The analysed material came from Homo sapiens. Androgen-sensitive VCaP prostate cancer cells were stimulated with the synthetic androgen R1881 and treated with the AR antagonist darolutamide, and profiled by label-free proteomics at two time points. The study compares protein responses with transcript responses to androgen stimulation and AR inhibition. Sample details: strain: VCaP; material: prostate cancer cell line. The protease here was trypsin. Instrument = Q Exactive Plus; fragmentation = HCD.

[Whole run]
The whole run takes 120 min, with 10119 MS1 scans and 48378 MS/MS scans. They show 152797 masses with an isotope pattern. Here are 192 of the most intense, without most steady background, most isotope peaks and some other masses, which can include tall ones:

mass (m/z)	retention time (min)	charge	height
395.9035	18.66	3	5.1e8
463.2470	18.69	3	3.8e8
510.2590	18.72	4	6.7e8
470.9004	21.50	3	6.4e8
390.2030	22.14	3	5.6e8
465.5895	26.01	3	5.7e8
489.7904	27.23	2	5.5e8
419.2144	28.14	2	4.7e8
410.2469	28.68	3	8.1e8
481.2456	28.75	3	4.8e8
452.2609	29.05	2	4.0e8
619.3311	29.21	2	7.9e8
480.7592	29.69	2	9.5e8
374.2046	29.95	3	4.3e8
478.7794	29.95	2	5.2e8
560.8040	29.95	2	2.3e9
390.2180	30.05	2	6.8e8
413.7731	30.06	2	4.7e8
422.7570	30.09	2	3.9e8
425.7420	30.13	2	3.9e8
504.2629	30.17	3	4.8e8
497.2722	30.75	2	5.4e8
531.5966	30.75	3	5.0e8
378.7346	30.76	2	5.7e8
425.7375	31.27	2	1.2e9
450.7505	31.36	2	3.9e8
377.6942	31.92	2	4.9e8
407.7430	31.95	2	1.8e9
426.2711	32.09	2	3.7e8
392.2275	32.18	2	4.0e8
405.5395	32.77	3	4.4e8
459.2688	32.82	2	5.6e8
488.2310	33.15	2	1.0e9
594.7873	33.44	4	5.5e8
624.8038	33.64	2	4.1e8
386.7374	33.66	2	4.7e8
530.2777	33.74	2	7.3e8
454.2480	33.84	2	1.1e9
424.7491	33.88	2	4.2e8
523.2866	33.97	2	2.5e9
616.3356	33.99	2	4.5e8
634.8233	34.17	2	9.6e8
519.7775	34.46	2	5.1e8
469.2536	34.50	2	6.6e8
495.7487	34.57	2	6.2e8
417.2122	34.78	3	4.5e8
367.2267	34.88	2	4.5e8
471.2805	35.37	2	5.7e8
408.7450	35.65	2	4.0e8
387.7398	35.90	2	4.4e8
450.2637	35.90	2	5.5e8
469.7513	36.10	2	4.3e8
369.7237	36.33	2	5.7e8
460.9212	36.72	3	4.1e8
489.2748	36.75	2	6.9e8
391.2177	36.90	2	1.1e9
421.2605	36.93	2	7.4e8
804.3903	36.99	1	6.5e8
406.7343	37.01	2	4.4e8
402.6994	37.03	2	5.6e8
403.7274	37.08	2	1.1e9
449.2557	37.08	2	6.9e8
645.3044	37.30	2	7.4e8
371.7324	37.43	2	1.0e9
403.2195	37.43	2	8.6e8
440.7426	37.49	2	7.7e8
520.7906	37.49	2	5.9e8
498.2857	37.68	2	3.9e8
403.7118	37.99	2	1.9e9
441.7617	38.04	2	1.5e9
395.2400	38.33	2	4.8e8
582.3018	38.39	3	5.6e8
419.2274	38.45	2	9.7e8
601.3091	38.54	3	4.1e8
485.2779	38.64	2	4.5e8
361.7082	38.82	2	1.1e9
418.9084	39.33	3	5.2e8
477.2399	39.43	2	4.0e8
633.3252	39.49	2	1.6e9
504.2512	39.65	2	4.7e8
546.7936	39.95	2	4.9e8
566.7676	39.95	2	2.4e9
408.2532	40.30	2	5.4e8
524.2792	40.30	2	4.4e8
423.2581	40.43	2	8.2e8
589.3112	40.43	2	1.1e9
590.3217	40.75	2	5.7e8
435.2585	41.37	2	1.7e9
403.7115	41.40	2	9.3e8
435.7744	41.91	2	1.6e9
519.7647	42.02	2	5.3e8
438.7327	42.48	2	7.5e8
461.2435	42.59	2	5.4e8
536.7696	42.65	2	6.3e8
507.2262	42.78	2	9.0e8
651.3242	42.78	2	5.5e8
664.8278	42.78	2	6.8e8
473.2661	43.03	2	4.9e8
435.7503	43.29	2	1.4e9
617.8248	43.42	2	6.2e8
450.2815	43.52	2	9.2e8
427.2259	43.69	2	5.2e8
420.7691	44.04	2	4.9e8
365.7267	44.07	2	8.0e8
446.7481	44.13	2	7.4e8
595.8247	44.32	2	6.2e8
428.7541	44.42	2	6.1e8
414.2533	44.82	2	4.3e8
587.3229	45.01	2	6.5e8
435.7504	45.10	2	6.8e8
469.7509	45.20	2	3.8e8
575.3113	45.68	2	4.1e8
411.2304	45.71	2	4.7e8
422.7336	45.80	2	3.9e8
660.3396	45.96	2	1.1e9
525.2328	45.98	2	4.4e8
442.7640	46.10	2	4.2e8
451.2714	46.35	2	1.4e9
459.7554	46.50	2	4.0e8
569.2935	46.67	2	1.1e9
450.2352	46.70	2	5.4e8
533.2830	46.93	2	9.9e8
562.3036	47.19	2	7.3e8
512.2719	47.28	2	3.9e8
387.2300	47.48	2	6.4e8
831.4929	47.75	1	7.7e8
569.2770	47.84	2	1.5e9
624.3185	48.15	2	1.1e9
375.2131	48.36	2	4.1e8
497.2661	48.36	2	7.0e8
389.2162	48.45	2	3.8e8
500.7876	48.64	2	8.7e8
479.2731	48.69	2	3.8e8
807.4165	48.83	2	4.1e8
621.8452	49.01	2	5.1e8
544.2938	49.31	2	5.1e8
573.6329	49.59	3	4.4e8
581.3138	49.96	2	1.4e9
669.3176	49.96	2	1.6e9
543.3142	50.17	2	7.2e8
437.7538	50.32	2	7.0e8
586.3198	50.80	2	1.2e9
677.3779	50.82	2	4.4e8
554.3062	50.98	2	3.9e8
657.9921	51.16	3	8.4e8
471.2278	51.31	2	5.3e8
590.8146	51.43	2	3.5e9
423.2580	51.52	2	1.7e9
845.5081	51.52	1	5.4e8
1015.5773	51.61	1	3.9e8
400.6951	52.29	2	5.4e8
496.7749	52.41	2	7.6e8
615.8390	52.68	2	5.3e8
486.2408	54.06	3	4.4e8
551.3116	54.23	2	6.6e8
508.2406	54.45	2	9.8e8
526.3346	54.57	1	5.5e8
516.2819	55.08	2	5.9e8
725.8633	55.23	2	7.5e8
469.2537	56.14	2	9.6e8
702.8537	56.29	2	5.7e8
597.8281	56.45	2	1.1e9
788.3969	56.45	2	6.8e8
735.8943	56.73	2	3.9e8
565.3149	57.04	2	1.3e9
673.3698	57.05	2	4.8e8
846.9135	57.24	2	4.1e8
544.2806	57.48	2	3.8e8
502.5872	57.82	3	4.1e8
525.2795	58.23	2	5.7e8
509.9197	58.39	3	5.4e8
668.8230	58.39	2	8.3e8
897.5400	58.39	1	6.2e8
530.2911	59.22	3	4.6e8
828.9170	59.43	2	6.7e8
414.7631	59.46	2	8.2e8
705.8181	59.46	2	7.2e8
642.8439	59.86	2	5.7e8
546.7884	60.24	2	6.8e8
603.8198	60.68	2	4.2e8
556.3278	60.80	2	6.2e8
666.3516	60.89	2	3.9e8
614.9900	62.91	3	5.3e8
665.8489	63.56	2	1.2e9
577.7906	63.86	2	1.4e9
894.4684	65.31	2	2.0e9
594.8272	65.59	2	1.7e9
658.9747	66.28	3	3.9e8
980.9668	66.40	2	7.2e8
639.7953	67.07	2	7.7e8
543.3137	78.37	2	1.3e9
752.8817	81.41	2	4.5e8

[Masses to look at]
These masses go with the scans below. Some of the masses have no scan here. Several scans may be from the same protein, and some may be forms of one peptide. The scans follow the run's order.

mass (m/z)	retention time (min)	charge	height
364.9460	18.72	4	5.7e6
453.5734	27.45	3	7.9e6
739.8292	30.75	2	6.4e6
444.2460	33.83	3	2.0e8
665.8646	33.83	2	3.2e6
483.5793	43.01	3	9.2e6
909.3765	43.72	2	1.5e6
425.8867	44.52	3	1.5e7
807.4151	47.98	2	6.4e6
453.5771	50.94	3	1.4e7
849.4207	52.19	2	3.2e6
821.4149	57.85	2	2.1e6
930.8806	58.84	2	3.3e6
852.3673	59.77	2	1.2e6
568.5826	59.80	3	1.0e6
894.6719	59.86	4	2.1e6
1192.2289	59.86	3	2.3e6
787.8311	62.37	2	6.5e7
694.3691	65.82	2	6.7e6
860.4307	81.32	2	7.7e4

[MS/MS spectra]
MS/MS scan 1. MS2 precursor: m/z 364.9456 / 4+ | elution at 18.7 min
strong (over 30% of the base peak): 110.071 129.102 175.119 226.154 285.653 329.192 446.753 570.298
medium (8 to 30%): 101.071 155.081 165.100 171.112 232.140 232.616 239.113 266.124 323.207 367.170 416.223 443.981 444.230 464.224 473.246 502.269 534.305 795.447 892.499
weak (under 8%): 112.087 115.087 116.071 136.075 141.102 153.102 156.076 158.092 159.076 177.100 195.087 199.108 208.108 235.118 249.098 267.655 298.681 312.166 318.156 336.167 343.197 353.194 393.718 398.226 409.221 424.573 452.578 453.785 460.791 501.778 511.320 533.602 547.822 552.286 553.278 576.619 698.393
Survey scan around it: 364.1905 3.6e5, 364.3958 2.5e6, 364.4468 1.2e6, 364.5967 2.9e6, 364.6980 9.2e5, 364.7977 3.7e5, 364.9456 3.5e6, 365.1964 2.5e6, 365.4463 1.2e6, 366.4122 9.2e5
Best hit: TPTHQPPKPGSPGR
Confidence: firm
Alternatives: nothing close
Assigned peaks:
101.07: immonium Q
110.07: immonium H
112.09: immonium R-NH3
155.08: int. PG
158.09: y1-NH3
165.10: y3++
171.11: a2
175.12: y1
199.11: b2
226.15: int. PK
232.14: y2
239.11: int. TH
266.12: int. HQ
285.65: y6++
312.17: y3-NH3
318.16: int. PTH-H2O
323.21: int. PPK
329.19: y3
336.17: int. PTH
367.17: int. THQ
398.23: y8++
416.22: y4
446.75: y9++
452.58: y13+++
464.22: int. PTHQ
473.25: y5
501.78: y10-H2O++
502.27: y10-NH3++
552.29: y6-H2O
570.30: y6
698.39: y7
795.45: y8
892.50: y9

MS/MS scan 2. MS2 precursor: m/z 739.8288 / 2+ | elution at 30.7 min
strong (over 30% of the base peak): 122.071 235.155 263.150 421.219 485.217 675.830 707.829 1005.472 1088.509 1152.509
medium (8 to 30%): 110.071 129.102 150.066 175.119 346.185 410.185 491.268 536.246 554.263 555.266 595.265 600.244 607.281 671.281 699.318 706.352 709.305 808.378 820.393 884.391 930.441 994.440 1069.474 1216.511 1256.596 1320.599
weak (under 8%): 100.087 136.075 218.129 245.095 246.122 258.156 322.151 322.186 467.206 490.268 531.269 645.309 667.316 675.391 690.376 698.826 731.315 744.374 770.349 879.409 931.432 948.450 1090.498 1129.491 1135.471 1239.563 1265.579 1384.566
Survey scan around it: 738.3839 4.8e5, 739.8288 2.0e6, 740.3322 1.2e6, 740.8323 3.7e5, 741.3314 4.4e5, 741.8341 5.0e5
Best hit: (+27.99)-HIMGQNVADYM(+15.99)R
Confidence: tentative
Alternatives: nothing close
Assigned peaks:
110.07: immonium H
136.08: immonium Y
175.12: y1
258.16: y2-CH4SO
322.15: y2
410.19: b3
421.22: y3-CH4SO
467.21: b4
485.22: y3
536.25: y4-CH4SO
595.27: b5
600.24: y4
607.28: y5-CH4SO
671.28: y5
706.35: y6-CH4SO
707.83: precursor-CH4SO++
709.31: b6
731.32: precursor-NH3++
770.35: y6
808.38: b7
820.39: y7-CH4SO
879.41: b8
884.39: y7
948.45: y8-CH4SO
994.44: b9
1005.47: y9-CH4SO
1069.47: y9

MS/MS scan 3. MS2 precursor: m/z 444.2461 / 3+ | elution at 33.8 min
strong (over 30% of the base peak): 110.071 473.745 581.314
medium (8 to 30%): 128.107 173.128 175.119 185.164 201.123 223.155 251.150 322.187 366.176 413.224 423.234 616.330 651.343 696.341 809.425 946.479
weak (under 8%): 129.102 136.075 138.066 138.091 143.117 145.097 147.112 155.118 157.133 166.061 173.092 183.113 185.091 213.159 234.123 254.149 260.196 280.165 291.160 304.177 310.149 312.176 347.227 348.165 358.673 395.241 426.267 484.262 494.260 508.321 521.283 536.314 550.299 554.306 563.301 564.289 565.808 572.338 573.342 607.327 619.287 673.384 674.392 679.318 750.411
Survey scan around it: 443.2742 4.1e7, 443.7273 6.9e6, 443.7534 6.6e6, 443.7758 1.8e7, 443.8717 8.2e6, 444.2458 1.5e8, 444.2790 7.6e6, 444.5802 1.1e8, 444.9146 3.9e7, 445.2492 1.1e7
Best hit: VTAIHIDPATHR
Confidence: firm
Alternatives: nothing close
Assigned peaks:
110.07: immonium H
145.10: int. TA-CO
173.09: int. TA
173.13: a2
175.12: y1
183.11: b2-H2O
201.12: b2
223.16: int. IH-CO
234.12: y4-NH3++
251.15: int. IH
254.15: b3-H2O
291.16: y5++
310.15: int. ATH
312.18: y2
322.19: int. AIH
366.18: int. HID
413.22: y3
423.23: int. TAIH
473.75: y8++
484.26: y4
521.28: y9-H2O++
563.30: y5-H2O
564.29: y5-NH3
565.81: y10++
581.31: y5
607.33: y11-H2O++
616.33: y11++
679.32: y6-NH3
696.34: y6
750.41: b7
809.43: y7
946.48: y8

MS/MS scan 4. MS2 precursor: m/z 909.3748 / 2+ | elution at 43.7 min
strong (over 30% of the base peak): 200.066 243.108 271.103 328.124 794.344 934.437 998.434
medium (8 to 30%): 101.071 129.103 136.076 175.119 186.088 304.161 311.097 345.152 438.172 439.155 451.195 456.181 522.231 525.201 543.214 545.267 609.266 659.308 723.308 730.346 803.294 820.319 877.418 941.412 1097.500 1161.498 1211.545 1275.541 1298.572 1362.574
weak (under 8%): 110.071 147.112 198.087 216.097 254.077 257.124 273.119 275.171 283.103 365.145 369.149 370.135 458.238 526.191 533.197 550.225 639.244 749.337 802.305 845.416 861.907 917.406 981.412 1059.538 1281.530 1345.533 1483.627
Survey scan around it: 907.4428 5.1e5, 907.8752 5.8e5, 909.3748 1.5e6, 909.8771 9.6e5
Best hit: (+27.99)-GNAGQSNYGFANSAM(+15.99)ER
Confidence: fair
Alternatives: nothing close
Assigned peaks:
101.07: immonium Q
136.08: immonium Y
175.12: y1
186.09: int. NA
198.09: int. QS-H2O
200.07: b2
216.10: int. QS
243.11: a3
254.08: b3-NH3
257.12: int. AGQ
271.10: b3
273.12: int. GQS
304.16: y2
311.10: b4-NH3
328.12: b4
365.15: int. SNY
438.17: b5-H2O
439.16: b5-NH3
451.20: y3
456.18: b5
458.24: y4-CH4SO
522.23: y4
525.20: b6-H2O
526.19: b6-NH3
543.21: b6
545.27: y5-CH4SO
609.27: y5
639.24: b7-H2O
659.31: y6-CH4SO
723.31: y6
730.35: y7-CH4SO
794.34: y7
802.31: b8-H2O
803.29: b8-NH3
820.32: b8
877.42: y8-CH4SO
934.44: y9-CH4SO
941.41: y8
981.41: y9-NH3
998.43: y9
1097.50: y10-CH4SO
1161.50: y10
1211.55: y11-CH4SO
1275.54: y11
1298.57: y12-CH4SO
1345.53: y12-NH3
1362.57: y12

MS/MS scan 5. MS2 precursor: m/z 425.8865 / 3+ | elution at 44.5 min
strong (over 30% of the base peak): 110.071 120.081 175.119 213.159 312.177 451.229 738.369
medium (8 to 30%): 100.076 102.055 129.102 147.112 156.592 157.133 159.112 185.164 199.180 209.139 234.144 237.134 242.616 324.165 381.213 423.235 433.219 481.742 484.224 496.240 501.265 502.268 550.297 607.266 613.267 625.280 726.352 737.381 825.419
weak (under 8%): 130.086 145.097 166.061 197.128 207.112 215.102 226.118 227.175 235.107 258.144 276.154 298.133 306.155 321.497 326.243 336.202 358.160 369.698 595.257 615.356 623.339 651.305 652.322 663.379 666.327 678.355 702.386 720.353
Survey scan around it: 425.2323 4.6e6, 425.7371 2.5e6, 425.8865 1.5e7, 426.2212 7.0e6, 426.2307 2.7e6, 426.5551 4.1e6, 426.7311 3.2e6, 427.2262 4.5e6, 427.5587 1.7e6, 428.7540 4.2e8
Best hit: (+27.99)-VSVHVIEGDHR
Confidence: fair
Alternatives: VS(+27.99)VHVIEGDHR - speculative
Localization is not certain.
Assigned peaks under the best match:
100.08: a1
102.06: immonium E
110.07: immonium H
156.59: y2++
175.12: y1
185.16: int. VI-CO
209.14: int. VH-CO
213.16: int. VI
215.10: b2
226.12: b4++
237.13: int. VH
242.62: y4++
298.13: y5-H2O++
306.16: int. SVH-H2O
312.18: y2
321.50: y8+++
324.17: int. SVH
336.20: int. VHV
423.24: a4
433.22: b4-H2O
451.23: b4
481.74: y8++
484.22: y4
550.30: b5
595.26: y5-H2O
613.27: y5
663.38: b6
726.35: y6
825.42: y7

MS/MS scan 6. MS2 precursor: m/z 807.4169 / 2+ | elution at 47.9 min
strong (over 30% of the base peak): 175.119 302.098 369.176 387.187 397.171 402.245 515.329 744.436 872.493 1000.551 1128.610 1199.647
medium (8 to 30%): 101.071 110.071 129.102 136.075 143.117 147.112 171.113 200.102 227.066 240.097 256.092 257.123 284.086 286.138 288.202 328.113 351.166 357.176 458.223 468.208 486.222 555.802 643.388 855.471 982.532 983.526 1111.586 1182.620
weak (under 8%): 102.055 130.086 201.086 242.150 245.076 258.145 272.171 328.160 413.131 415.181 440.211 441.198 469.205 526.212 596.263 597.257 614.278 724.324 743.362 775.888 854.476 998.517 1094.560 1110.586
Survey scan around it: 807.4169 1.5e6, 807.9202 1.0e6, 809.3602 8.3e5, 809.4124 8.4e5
Best hit: EDGLAQQQTQLNLR
Confidence: firm
Alternatives: nothing close
Assigned peaks:
101.07: immonium Q
102.06: a1
143.12: int. GL-CO
171.11: int. GL
175.12: y1
200.10: int. AQ
227.07: b2-H2O
242.15: int. QL
245.08: b2
257.12: int. QQ
284.09: b3-H2O
286.14: int. DGL
288.20: y2
302.10: b3
328.16: int. AQQ
357.18: int. DGLA
387.19: a4
397.17: b4-H2O
402.25: y3
415.18: b4
458.22: a5
468.21: b5-H2O
486.22: b5
515.33: y4
555.80: y9-H2O++
596.26: b6-H2O
614.28: b6
643.39: y5
724.32: b7-H2O
744.44: y6
854.48: y7-H2O
855.47: y7-NH3
872.49: y7
982.53: y8-H2O
983.53: y8-NH3
1000.55: y8
1111.59: y9-NH3
1128.61: y9
1182.62: y10-NH3
1199.65: y10

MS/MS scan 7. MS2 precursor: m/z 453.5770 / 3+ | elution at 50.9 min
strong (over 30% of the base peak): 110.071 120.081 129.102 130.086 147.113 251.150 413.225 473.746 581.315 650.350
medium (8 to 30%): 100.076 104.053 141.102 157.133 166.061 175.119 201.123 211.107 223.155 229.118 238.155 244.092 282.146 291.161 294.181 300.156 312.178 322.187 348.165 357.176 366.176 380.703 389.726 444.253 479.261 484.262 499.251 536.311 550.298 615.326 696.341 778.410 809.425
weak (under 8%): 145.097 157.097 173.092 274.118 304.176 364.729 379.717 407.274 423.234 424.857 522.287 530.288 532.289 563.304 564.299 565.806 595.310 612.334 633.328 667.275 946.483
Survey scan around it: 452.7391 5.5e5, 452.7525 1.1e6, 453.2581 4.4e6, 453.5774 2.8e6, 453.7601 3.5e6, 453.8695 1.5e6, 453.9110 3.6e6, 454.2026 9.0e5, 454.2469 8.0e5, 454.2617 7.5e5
Relative to scan 3, this peptide measures about 27.99 Da heavier. Shared peaks include that scan's y2, y3, y4, y5, y5++, y6, y7 and y10++. Moved by the same mass: that scan's b2 to 229.12, b7 to 778.41.
Best hit: (+27.99)-VTAIHIDPATHR
Confidence: fair
Alternatives: VT(+27.99)AIHIDPATHR - speculative
Localization is not certain.
Assigned peaks under the best match:
100.08: a1
110.07: immonium H
145.10: int. TA-CO
173.09: int. TA
175.12: y1
201.12: a2
211.11: b2-H2O
223.16: int. IH-CO
229.12: b2
251.15: int. IH
282.15: b3-H2O
291.16: y5++
300.16: b3
312.18: y2
322.19: int. AIH
366.18: int. HID
380.70: b7-H2O++
413.23: y3
423.23: int. TAIH
479.26: int. IHID
484.26: y4
530.29: y9++
532.29: b5-H2O
550.30: b5
563.30: y5-H2O
565.81: y10++
581.32: y5
696.34: y6
778.41: b7
809.43: y7

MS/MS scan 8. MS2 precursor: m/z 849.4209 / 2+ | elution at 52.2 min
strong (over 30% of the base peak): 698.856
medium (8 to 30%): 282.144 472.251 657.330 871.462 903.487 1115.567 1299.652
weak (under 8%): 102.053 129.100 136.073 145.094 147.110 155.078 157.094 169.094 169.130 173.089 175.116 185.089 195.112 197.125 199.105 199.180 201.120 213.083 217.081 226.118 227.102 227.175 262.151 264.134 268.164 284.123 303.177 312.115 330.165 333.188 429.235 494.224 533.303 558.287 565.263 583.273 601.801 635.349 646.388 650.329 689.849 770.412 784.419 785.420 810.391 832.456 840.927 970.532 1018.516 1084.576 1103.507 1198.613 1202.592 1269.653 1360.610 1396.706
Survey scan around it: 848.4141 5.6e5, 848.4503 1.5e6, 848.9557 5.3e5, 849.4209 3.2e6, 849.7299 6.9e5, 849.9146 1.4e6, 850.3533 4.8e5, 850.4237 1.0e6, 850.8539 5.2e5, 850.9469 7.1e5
Best hit: ATEPPSPDAGELSLASR
Confidence: firm
Alternatives: nothing close
Assigned peaks:
175.12: y1
195.11: int. PP
227.10: int. EP
262.15: y2
264.13: int. PPS-H2O
282.14: int. PPS
284.12: b3-H2O
333.19: y3
494.22: int. PPSPD
533.30: y5
558.29: y11++
565.26: b6-H2O
583.27: b6
601.80: y12++
646.39: y6
650.33: y13++
689.85: y14-H2O++
698.86: y14++
832.46: y8
903.49: y9
1018.52: y10
1115.57: y11
1202.59: y12
1299.65: y13
1396.71: y14
Probable second peptide in the scan: SELVANNVTLPAGEQR (2+, m/z 849.44): b2 217.08, y2 303.18, b3 330.17, b4 429.24, y6 657.33, y7 770.41, y8 871.46, y9 970.53, y10 1084.58, y11 1198.61, y12 1269.65

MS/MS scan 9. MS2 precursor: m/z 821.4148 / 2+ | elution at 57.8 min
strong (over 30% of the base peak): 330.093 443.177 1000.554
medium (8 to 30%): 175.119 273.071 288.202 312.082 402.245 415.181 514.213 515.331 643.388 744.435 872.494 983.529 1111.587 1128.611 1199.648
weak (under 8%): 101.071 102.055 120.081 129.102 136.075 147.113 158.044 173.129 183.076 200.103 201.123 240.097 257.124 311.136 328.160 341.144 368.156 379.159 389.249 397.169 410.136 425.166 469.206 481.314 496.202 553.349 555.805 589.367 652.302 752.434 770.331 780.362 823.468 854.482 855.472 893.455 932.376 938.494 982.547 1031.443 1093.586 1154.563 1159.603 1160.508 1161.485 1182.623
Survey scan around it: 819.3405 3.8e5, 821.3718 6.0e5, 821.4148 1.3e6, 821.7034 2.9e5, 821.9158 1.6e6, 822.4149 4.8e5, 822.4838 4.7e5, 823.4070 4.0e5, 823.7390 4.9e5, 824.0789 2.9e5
Compared with scan 6, this peptide measures about 28.00 Da heavier. Recurring here: scan 6's y3, y4, y5, y6, y7, y8, y9 and y10. Moved by the same mass: that scan's b2 to 273.07, b3 to 330.09, b4 to 443.18, b5 to 514.21.
Best hit: (+27.99)-EDGLAQQQTQLNLR
Confidence: good
Alternatives: nothing close
Assigned peaks:
101.07: immonium Q
102.06: immonium E
158.04: b1
175.12: y1
200.10: int. AQ
257.12: int. QQ
273.07: b2
288.20: y2
312.08: b3-H2O
328.16: int. AQQ
330.09: b3
402.25: y3
415.18: a4
425.17: b4-H2O
443.18: b4
496.20: b5-H2O
514.21: b5
515.33: y4
555.81: y9-H2O++
643.39: y5
744.44: y6
770.33: b7
854.48: y7-H2O
855.47: y7-NH3
872.49: y7
982.55: y8-H2O
983.53: y8-NH3
1000.55: y8
1111.59: y9-NH3
1128.61: y9
1182.62: y10-NH3
1199.65: y10

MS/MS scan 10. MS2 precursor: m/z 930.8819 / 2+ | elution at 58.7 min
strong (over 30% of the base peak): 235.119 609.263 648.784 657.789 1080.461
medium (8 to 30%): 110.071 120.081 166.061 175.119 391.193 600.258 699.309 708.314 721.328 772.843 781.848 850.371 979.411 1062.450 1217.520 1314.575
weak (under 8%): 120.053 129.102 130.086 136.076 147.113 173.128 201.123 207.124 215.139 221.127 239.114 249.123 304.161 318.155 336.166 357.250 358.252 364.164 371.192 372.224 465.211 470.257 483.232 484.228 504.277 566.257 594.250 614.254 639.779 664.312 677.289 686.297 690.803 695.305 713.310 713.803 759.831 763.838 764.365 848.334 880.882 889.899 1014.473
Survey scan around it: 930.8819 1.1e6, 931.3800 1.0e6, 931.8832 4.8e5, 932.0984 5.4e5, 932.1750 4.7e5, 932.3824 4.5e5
Best hit: FC(+47.98)FTPHTEEGC(+57.02)LSER
Confidence: good
Alternatives: nothing close
Assigned peaks:
110.07: immonium H
120.08: immonium F
173.13: int. LS-CO
175.12: y1
201.12: int. LS
207.12: int. PH-CO
221.13: int. FT-CO
235.12: int. PH
239.11: int. HT
249.12: int. FT
304.16: y2
318.16: int. TPH-H2O
336.17: int. TPH
391.19: y3
465.21: int. PHTE
483.23: int. FTPH
504.28: y4
594.25: int. PHTEE
600.26: y10-H2O++
609.26: y10++
648.78: y11-H2O++
657.79: y11++
664.31: y5
699.31: y12-H2O++
708.31: y12++
721.33: y6
772.84: y13-H2O++
781.85: y13++
848.33: y14-H2O++
850.37: y7
979.41: y8
1062.45: y9-H2O
1080.46: y9
1217.52: y10
1314.58: y11

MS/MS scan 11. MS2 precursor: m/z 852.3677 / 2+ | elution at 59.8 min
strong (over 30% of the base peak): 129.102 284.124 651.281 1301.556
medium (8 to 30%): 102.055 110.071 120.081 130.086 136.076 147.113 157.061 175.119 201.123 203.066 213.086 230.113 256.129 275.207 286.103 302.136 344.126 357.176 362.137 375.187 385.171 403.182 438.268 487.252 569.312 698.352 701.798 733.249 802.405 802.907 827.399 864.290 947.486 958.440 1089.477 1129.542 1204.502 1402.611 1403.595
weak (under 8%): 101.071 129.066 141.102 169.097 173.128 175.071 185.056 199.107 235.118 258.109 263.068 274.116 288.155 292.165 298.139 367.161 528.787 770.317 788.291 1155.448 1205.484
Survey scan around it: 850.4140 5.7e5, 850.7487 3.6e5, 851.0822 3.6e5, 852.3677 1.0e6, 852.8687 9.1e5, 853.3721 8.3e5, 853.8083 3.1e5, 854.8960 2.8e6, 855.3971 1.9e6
Best hit: N(+0.98)SVTPDMMEEMYKK
Confidence: firm
Alternatives: nothing close
Assigned peaks:
102.06: immonium E
129.10: y1-H2O
130.09: y1-NH3
136.08: immonium Y
147.11: y1
173.13: int. VT-CO
175.07: a2
185.06: b2-H2O
199.11: int. TP
201.12: int. VT
203.07: b2
213.09: int. PD
275.21: y2
284.12: b3-H2O
288.16: int. SVT
292.17: int. YK
302.14: b3
344.13: int. PDM
375.19: a4
385.17: b4-H2O
403.18: b4
438.27: y3
569.31: y4
651.28: y10++
698.35: y5
701.80: y11++
733.25: int. PDMMEE
770.32: b13-H2O++
827.40: y6
958.44: y7
1089.48: y8
1204.50: y9
1301.56: y10
1402.61: y11

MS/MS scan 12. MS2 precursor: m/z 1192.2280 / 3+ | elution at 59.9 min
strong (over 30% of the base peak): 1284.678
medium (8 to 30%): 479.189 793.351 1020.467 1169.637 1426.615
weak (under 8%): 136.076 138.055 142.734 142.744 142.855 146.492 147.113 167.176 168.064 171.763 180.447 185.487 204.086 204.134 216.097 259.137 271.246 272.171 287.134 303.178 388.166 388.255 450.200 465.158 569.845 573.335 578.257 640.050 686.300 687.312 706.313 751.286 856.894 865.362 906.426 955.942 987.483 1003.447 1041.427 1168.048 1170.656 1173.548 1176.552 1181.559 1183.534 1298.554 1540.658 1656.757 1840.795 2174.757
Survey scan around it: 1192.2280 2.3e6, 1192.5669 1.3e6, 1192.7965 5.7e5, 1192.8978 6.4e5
Best hit: YHGN(+0.98)VMLLRAKTGGAYGEDLGADYNLSQVC(+57.02)DGK selected as M+1
Confidence: good
Alternatives: YHGNVMLLRAKTGGAYGEDLGADYNLSQVC(+57.02)DGK selected as M+2 - speculative
A deamidated peptide is hard to tell from a heavier isotope of the unmodified one.
Assigned peaks under the best match:
136.08: immonium Y
147.11: y1
204.13: y2
216.10: int. SQ
287.13: int. TGGA
388.17: y7-H2O++
465.16: int. YGED
479.19: y4
578.26: y5
706.31: y6
793.35: y7
906.43: y8
1003.45: y9-NH3
1020.47: y9
1183.53: y10
1284.68: b11
1298.55: y11
1426.62: y13
1840.80: y17

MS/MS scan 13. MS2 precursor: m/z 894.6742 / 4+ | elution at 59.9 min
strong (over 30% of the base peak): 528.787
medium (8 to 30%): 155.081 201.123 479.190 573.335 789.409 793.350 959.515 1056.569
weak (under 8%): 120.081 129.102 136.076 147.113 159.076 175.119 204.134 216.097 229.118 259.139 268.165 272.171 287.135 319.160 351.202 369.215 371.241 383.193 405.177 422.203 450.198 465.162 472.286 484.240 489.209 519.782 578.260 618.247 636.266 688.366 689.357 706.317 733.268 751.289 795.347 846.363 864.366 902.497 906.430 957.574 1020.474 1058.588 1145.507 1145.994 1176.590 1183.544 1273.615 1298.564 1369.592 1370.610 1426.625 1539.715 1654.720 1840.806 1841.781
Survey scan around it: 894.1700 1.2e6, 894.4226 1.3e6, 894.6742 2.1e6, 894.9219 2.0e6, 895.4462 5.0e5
Best hit: YHGN(+0.98)VMLLRAKTGGAYGEDLGADYNLSQVC(+57.02)DGK selected as M+2
Confidence: fair
Alternatives: YHGNVMLLRAKTGGAYGEDLGADYNLSQVC(+57.02)DGK selected as M+3 - speculative
A deamidated peptide is hard to tell from a heavier isotope of the unmodified one.
Assigned peaks under the best match:
129.10: y1-H2O
136.08: immonium Y
147.11: y1
204.13: y2
216.10: int. TGG
287.14: int. TGGA
319.16: y3
465.16: int. YGED
479.19: y4
578.26: y5
706.32: y6
793.35: y7
906.43: y8
1020.47: y9
1145.51: y22++
1183.54: y10
1298.56: y11
1369.59: y12
1426.63: y13
1539.72: y14
1654.72: y15
1840.81: y17

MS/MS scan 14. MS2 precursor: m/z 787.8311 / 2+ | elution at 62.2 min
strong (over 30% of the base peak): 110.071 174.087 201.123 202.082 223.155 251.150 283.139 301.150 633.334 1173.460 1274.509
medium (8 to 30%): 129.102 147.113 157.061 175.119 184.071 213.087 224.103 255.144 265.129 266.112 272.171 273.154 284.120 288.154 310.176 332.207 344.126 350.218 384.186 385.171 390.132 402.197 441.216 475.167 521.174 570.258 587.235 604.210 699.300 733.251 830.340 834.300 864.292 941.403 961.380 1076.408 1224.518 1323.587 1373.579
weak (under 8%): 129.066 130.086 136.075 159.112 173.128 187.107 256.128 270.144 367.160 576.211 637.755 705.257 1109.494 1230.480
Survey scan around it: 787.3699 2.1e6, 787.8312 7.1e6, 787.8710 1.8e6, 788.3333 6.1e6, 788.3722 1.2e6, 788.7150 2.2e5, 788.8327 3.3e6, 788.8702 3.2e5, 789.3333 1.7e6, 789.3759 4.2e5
Best hit: NSVTPDMMEEMYK
Confidence: firm
Alternatives: nothing close
Assigned peaks:
129.10: y1-H2O
130.09: y1-NH3
136.08: immonium Y
147.11: y1
159.11: int. SV-CO
173.13: int. VT-CO
174.09: a2
184.07: b2-H2O
187.11: int. SV
201.12: int. VT
202.08: b2
213.09: int. PD
270.14: int. SVT-H2O
273.15: a3
283.14: b3-H2O
288.15: int. SVT
301.15: b3
310.18: y2
344.13: int. PDM
384.19: b4-H2O
385.17: b4-NH3
390.13: int. MEE
402.20: b4
441.22: y3
475.17: int. PDMM
521.17: int. MMEE
570.26: y4
587.24: y9++
604.21: int. PDMME
637.76: y10++
699.30: y5
733.25: int. PDMMEE
830.34: y6
961.38: y7
1076.41: y8
1173.46: y9
1274.51: y10
1373.58: y11
Probable second peptide in the scan: HLVDETMDPFVDR (2+, m/z 787.37): y1 175.12, b2 251.15, b3 350.22, y5 633.33, b8 941.40, y9 1109.49, y10 1224.52, y11 1323.59

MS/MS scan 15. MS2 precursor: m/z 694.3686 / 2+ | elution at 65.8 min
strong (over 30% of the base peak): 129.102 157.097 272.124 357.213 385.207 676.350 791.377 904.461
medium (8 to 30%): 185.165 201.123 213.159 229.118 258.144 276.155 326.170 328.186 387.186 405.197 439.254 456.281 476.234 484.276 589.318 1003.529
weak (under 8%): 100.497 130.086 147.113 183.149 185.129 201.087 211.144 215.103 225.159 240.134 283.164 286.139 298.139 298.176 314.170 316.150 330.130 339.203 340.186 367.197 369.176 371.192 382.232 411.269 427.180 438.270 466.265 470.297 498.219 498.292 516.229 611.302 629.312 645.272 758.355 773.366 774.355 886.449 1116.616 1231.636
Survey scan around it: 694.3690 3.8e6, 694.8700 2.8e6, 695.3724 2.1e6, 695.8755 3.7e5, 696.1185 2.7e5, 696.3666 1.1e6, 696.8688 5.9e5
Best hit: GVDLVLN(+0.98)SLAEEK
Confidence: firm
Alternatives: nothing close
Assigned peaks:
129.10: a2
130.09: y1-NH3
147.11: y1
157.10: b2
185.13: int. LA
185.17: int. LV-CO
201.09: int. AE
201.12: int. SL
213.16: int. LV
215.10: int. VD
229.12: int. DL
258.14: y2-H2O
272.12: b3
276.16: y2
298.14: int. LN(+0.98)S-H2O
314.17: int. LAE
316.15: int. LN(+0.98)S
328.19: int. VDL
330.13: int. AEE
357.21: a4
367.20: b4-H2O
385.21: b4
387.19: y3-H2O
405.20: y3
456.28: a5
466.27: b5-H2O
476.23: y4
484.28: b5
589.32: y5
676.35: y6
773.37: y7-H2O
774.36: y7-NH3
791.38: y7
886.45: y8-H2O
904.46: y8
1003.53: y9
1116.62: y10
1231.64: y11

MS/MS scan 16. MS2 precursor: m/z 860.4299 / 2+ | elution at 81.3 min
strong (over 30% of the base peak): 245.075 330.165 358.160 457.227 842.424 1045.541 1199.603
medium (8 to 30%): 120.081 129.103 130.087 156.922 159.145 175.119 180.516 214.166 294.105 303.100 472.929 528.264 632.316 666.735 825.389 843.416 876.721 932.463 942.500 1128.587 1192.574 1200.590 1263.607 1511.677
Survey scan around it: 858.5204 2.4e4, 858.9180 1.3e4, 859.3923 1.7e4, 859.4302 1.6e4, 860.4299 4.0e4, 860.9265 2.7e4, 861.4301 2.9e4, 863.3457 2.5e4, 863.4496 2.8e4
Best hit: (+27.99)-SELVAM(+15.99)LEEEELRK
Confidence: tentative
Alternatives: nothing close
Assigned peaks:
129.10: y1-H2O
130.09: y1-NH3
245.08: b2
330.17: a3
358.16: b3
457.23: b4
528.26: b5
632.32: y10++
932.46: y7
1045.54: y8
1128.59: y9-CH4SO
1192.57: y9
1263.61: y10

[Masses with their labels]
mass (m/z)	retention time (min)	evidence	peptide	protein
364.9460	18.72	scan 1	TPTHQPPKPGSPGR	CCDC97
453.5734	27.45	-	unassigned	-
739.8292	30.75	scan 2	(+27.99)-HIMGQNVADYM(+15.99)R (only a guess)	RPL5, if the peptide is right
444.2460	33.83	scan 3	VTAIHIDPATHR	FASN
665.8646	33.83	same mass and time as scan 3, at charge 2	VTAIHIDPATHR	FASN
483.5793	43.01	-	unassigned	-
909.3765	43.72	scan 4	(+27.99)-GNAGQSNYGFANSAM(+15.99)ER (uncertain)	FASN, if the peptide is right
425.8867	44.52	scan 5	(+27.99)-VSVHVIEGDHR (site uncertain)	FASN
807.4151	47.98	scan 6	EDGLAQQQTQLNLR	FASN
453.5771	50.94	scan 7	(+27.99)-VTAIHIDPATHR (site uncertain)	FASN
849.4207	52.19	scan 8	ATEPPSPDAGELSLASR	SUPV3L1
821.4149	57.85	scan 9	(+27.99)-EDGLAQQQTQLNLR	FASN
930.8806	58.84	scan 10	FC(+47.98)FTPHTEEGC(+57.02)LSER	FASN
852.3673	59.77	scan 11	N(+0.98)SVTPDMMEEMYKK	RPL5
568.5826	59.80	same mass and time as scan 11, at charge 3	N(+0.98)SVTPDMMEEMYKK	RPL5
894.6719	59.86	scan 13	YHGN(+0.98)VMLLRAKTGGAYGEDLGADYNLSQVC(+57.02)DGK selected as M+2 (uncertain)	FASN
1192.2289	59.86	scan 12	YHGN(+0.98)VMLLRAKTGGAYGEDLGADYNLSQVC(+57.02)DGK selected as M+1	FASN
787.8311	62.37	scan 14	NSVTPDMMEEMYK	RPL5
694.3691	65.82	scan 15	GVDLVLN(+0.98)SLAEEK	FASN
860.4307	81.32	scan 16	(+27.99)-SELVAM(+15.99)LEEEELRK (only a guess)	ARL1, if the peptide is right

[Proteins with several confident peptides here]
- Scans 3, 5, 6, 7, 9, 10, 12, 13 and 15: 6 peptides of Fatty acid synthase (FASN, P49327). These scans cover residues 1052-1063, 1117-1131, 1740-1752, 2207-2220 and 2439-2482 of its 2511 residues. Scan 4 may belong here too.
- Scans 11 and 14: 2 peptides of Large ribosomal subunit protein uL18 (RPL5, P46777). These scans cover residues 229-242 of its 297 residues. Scan 2 may belong here too.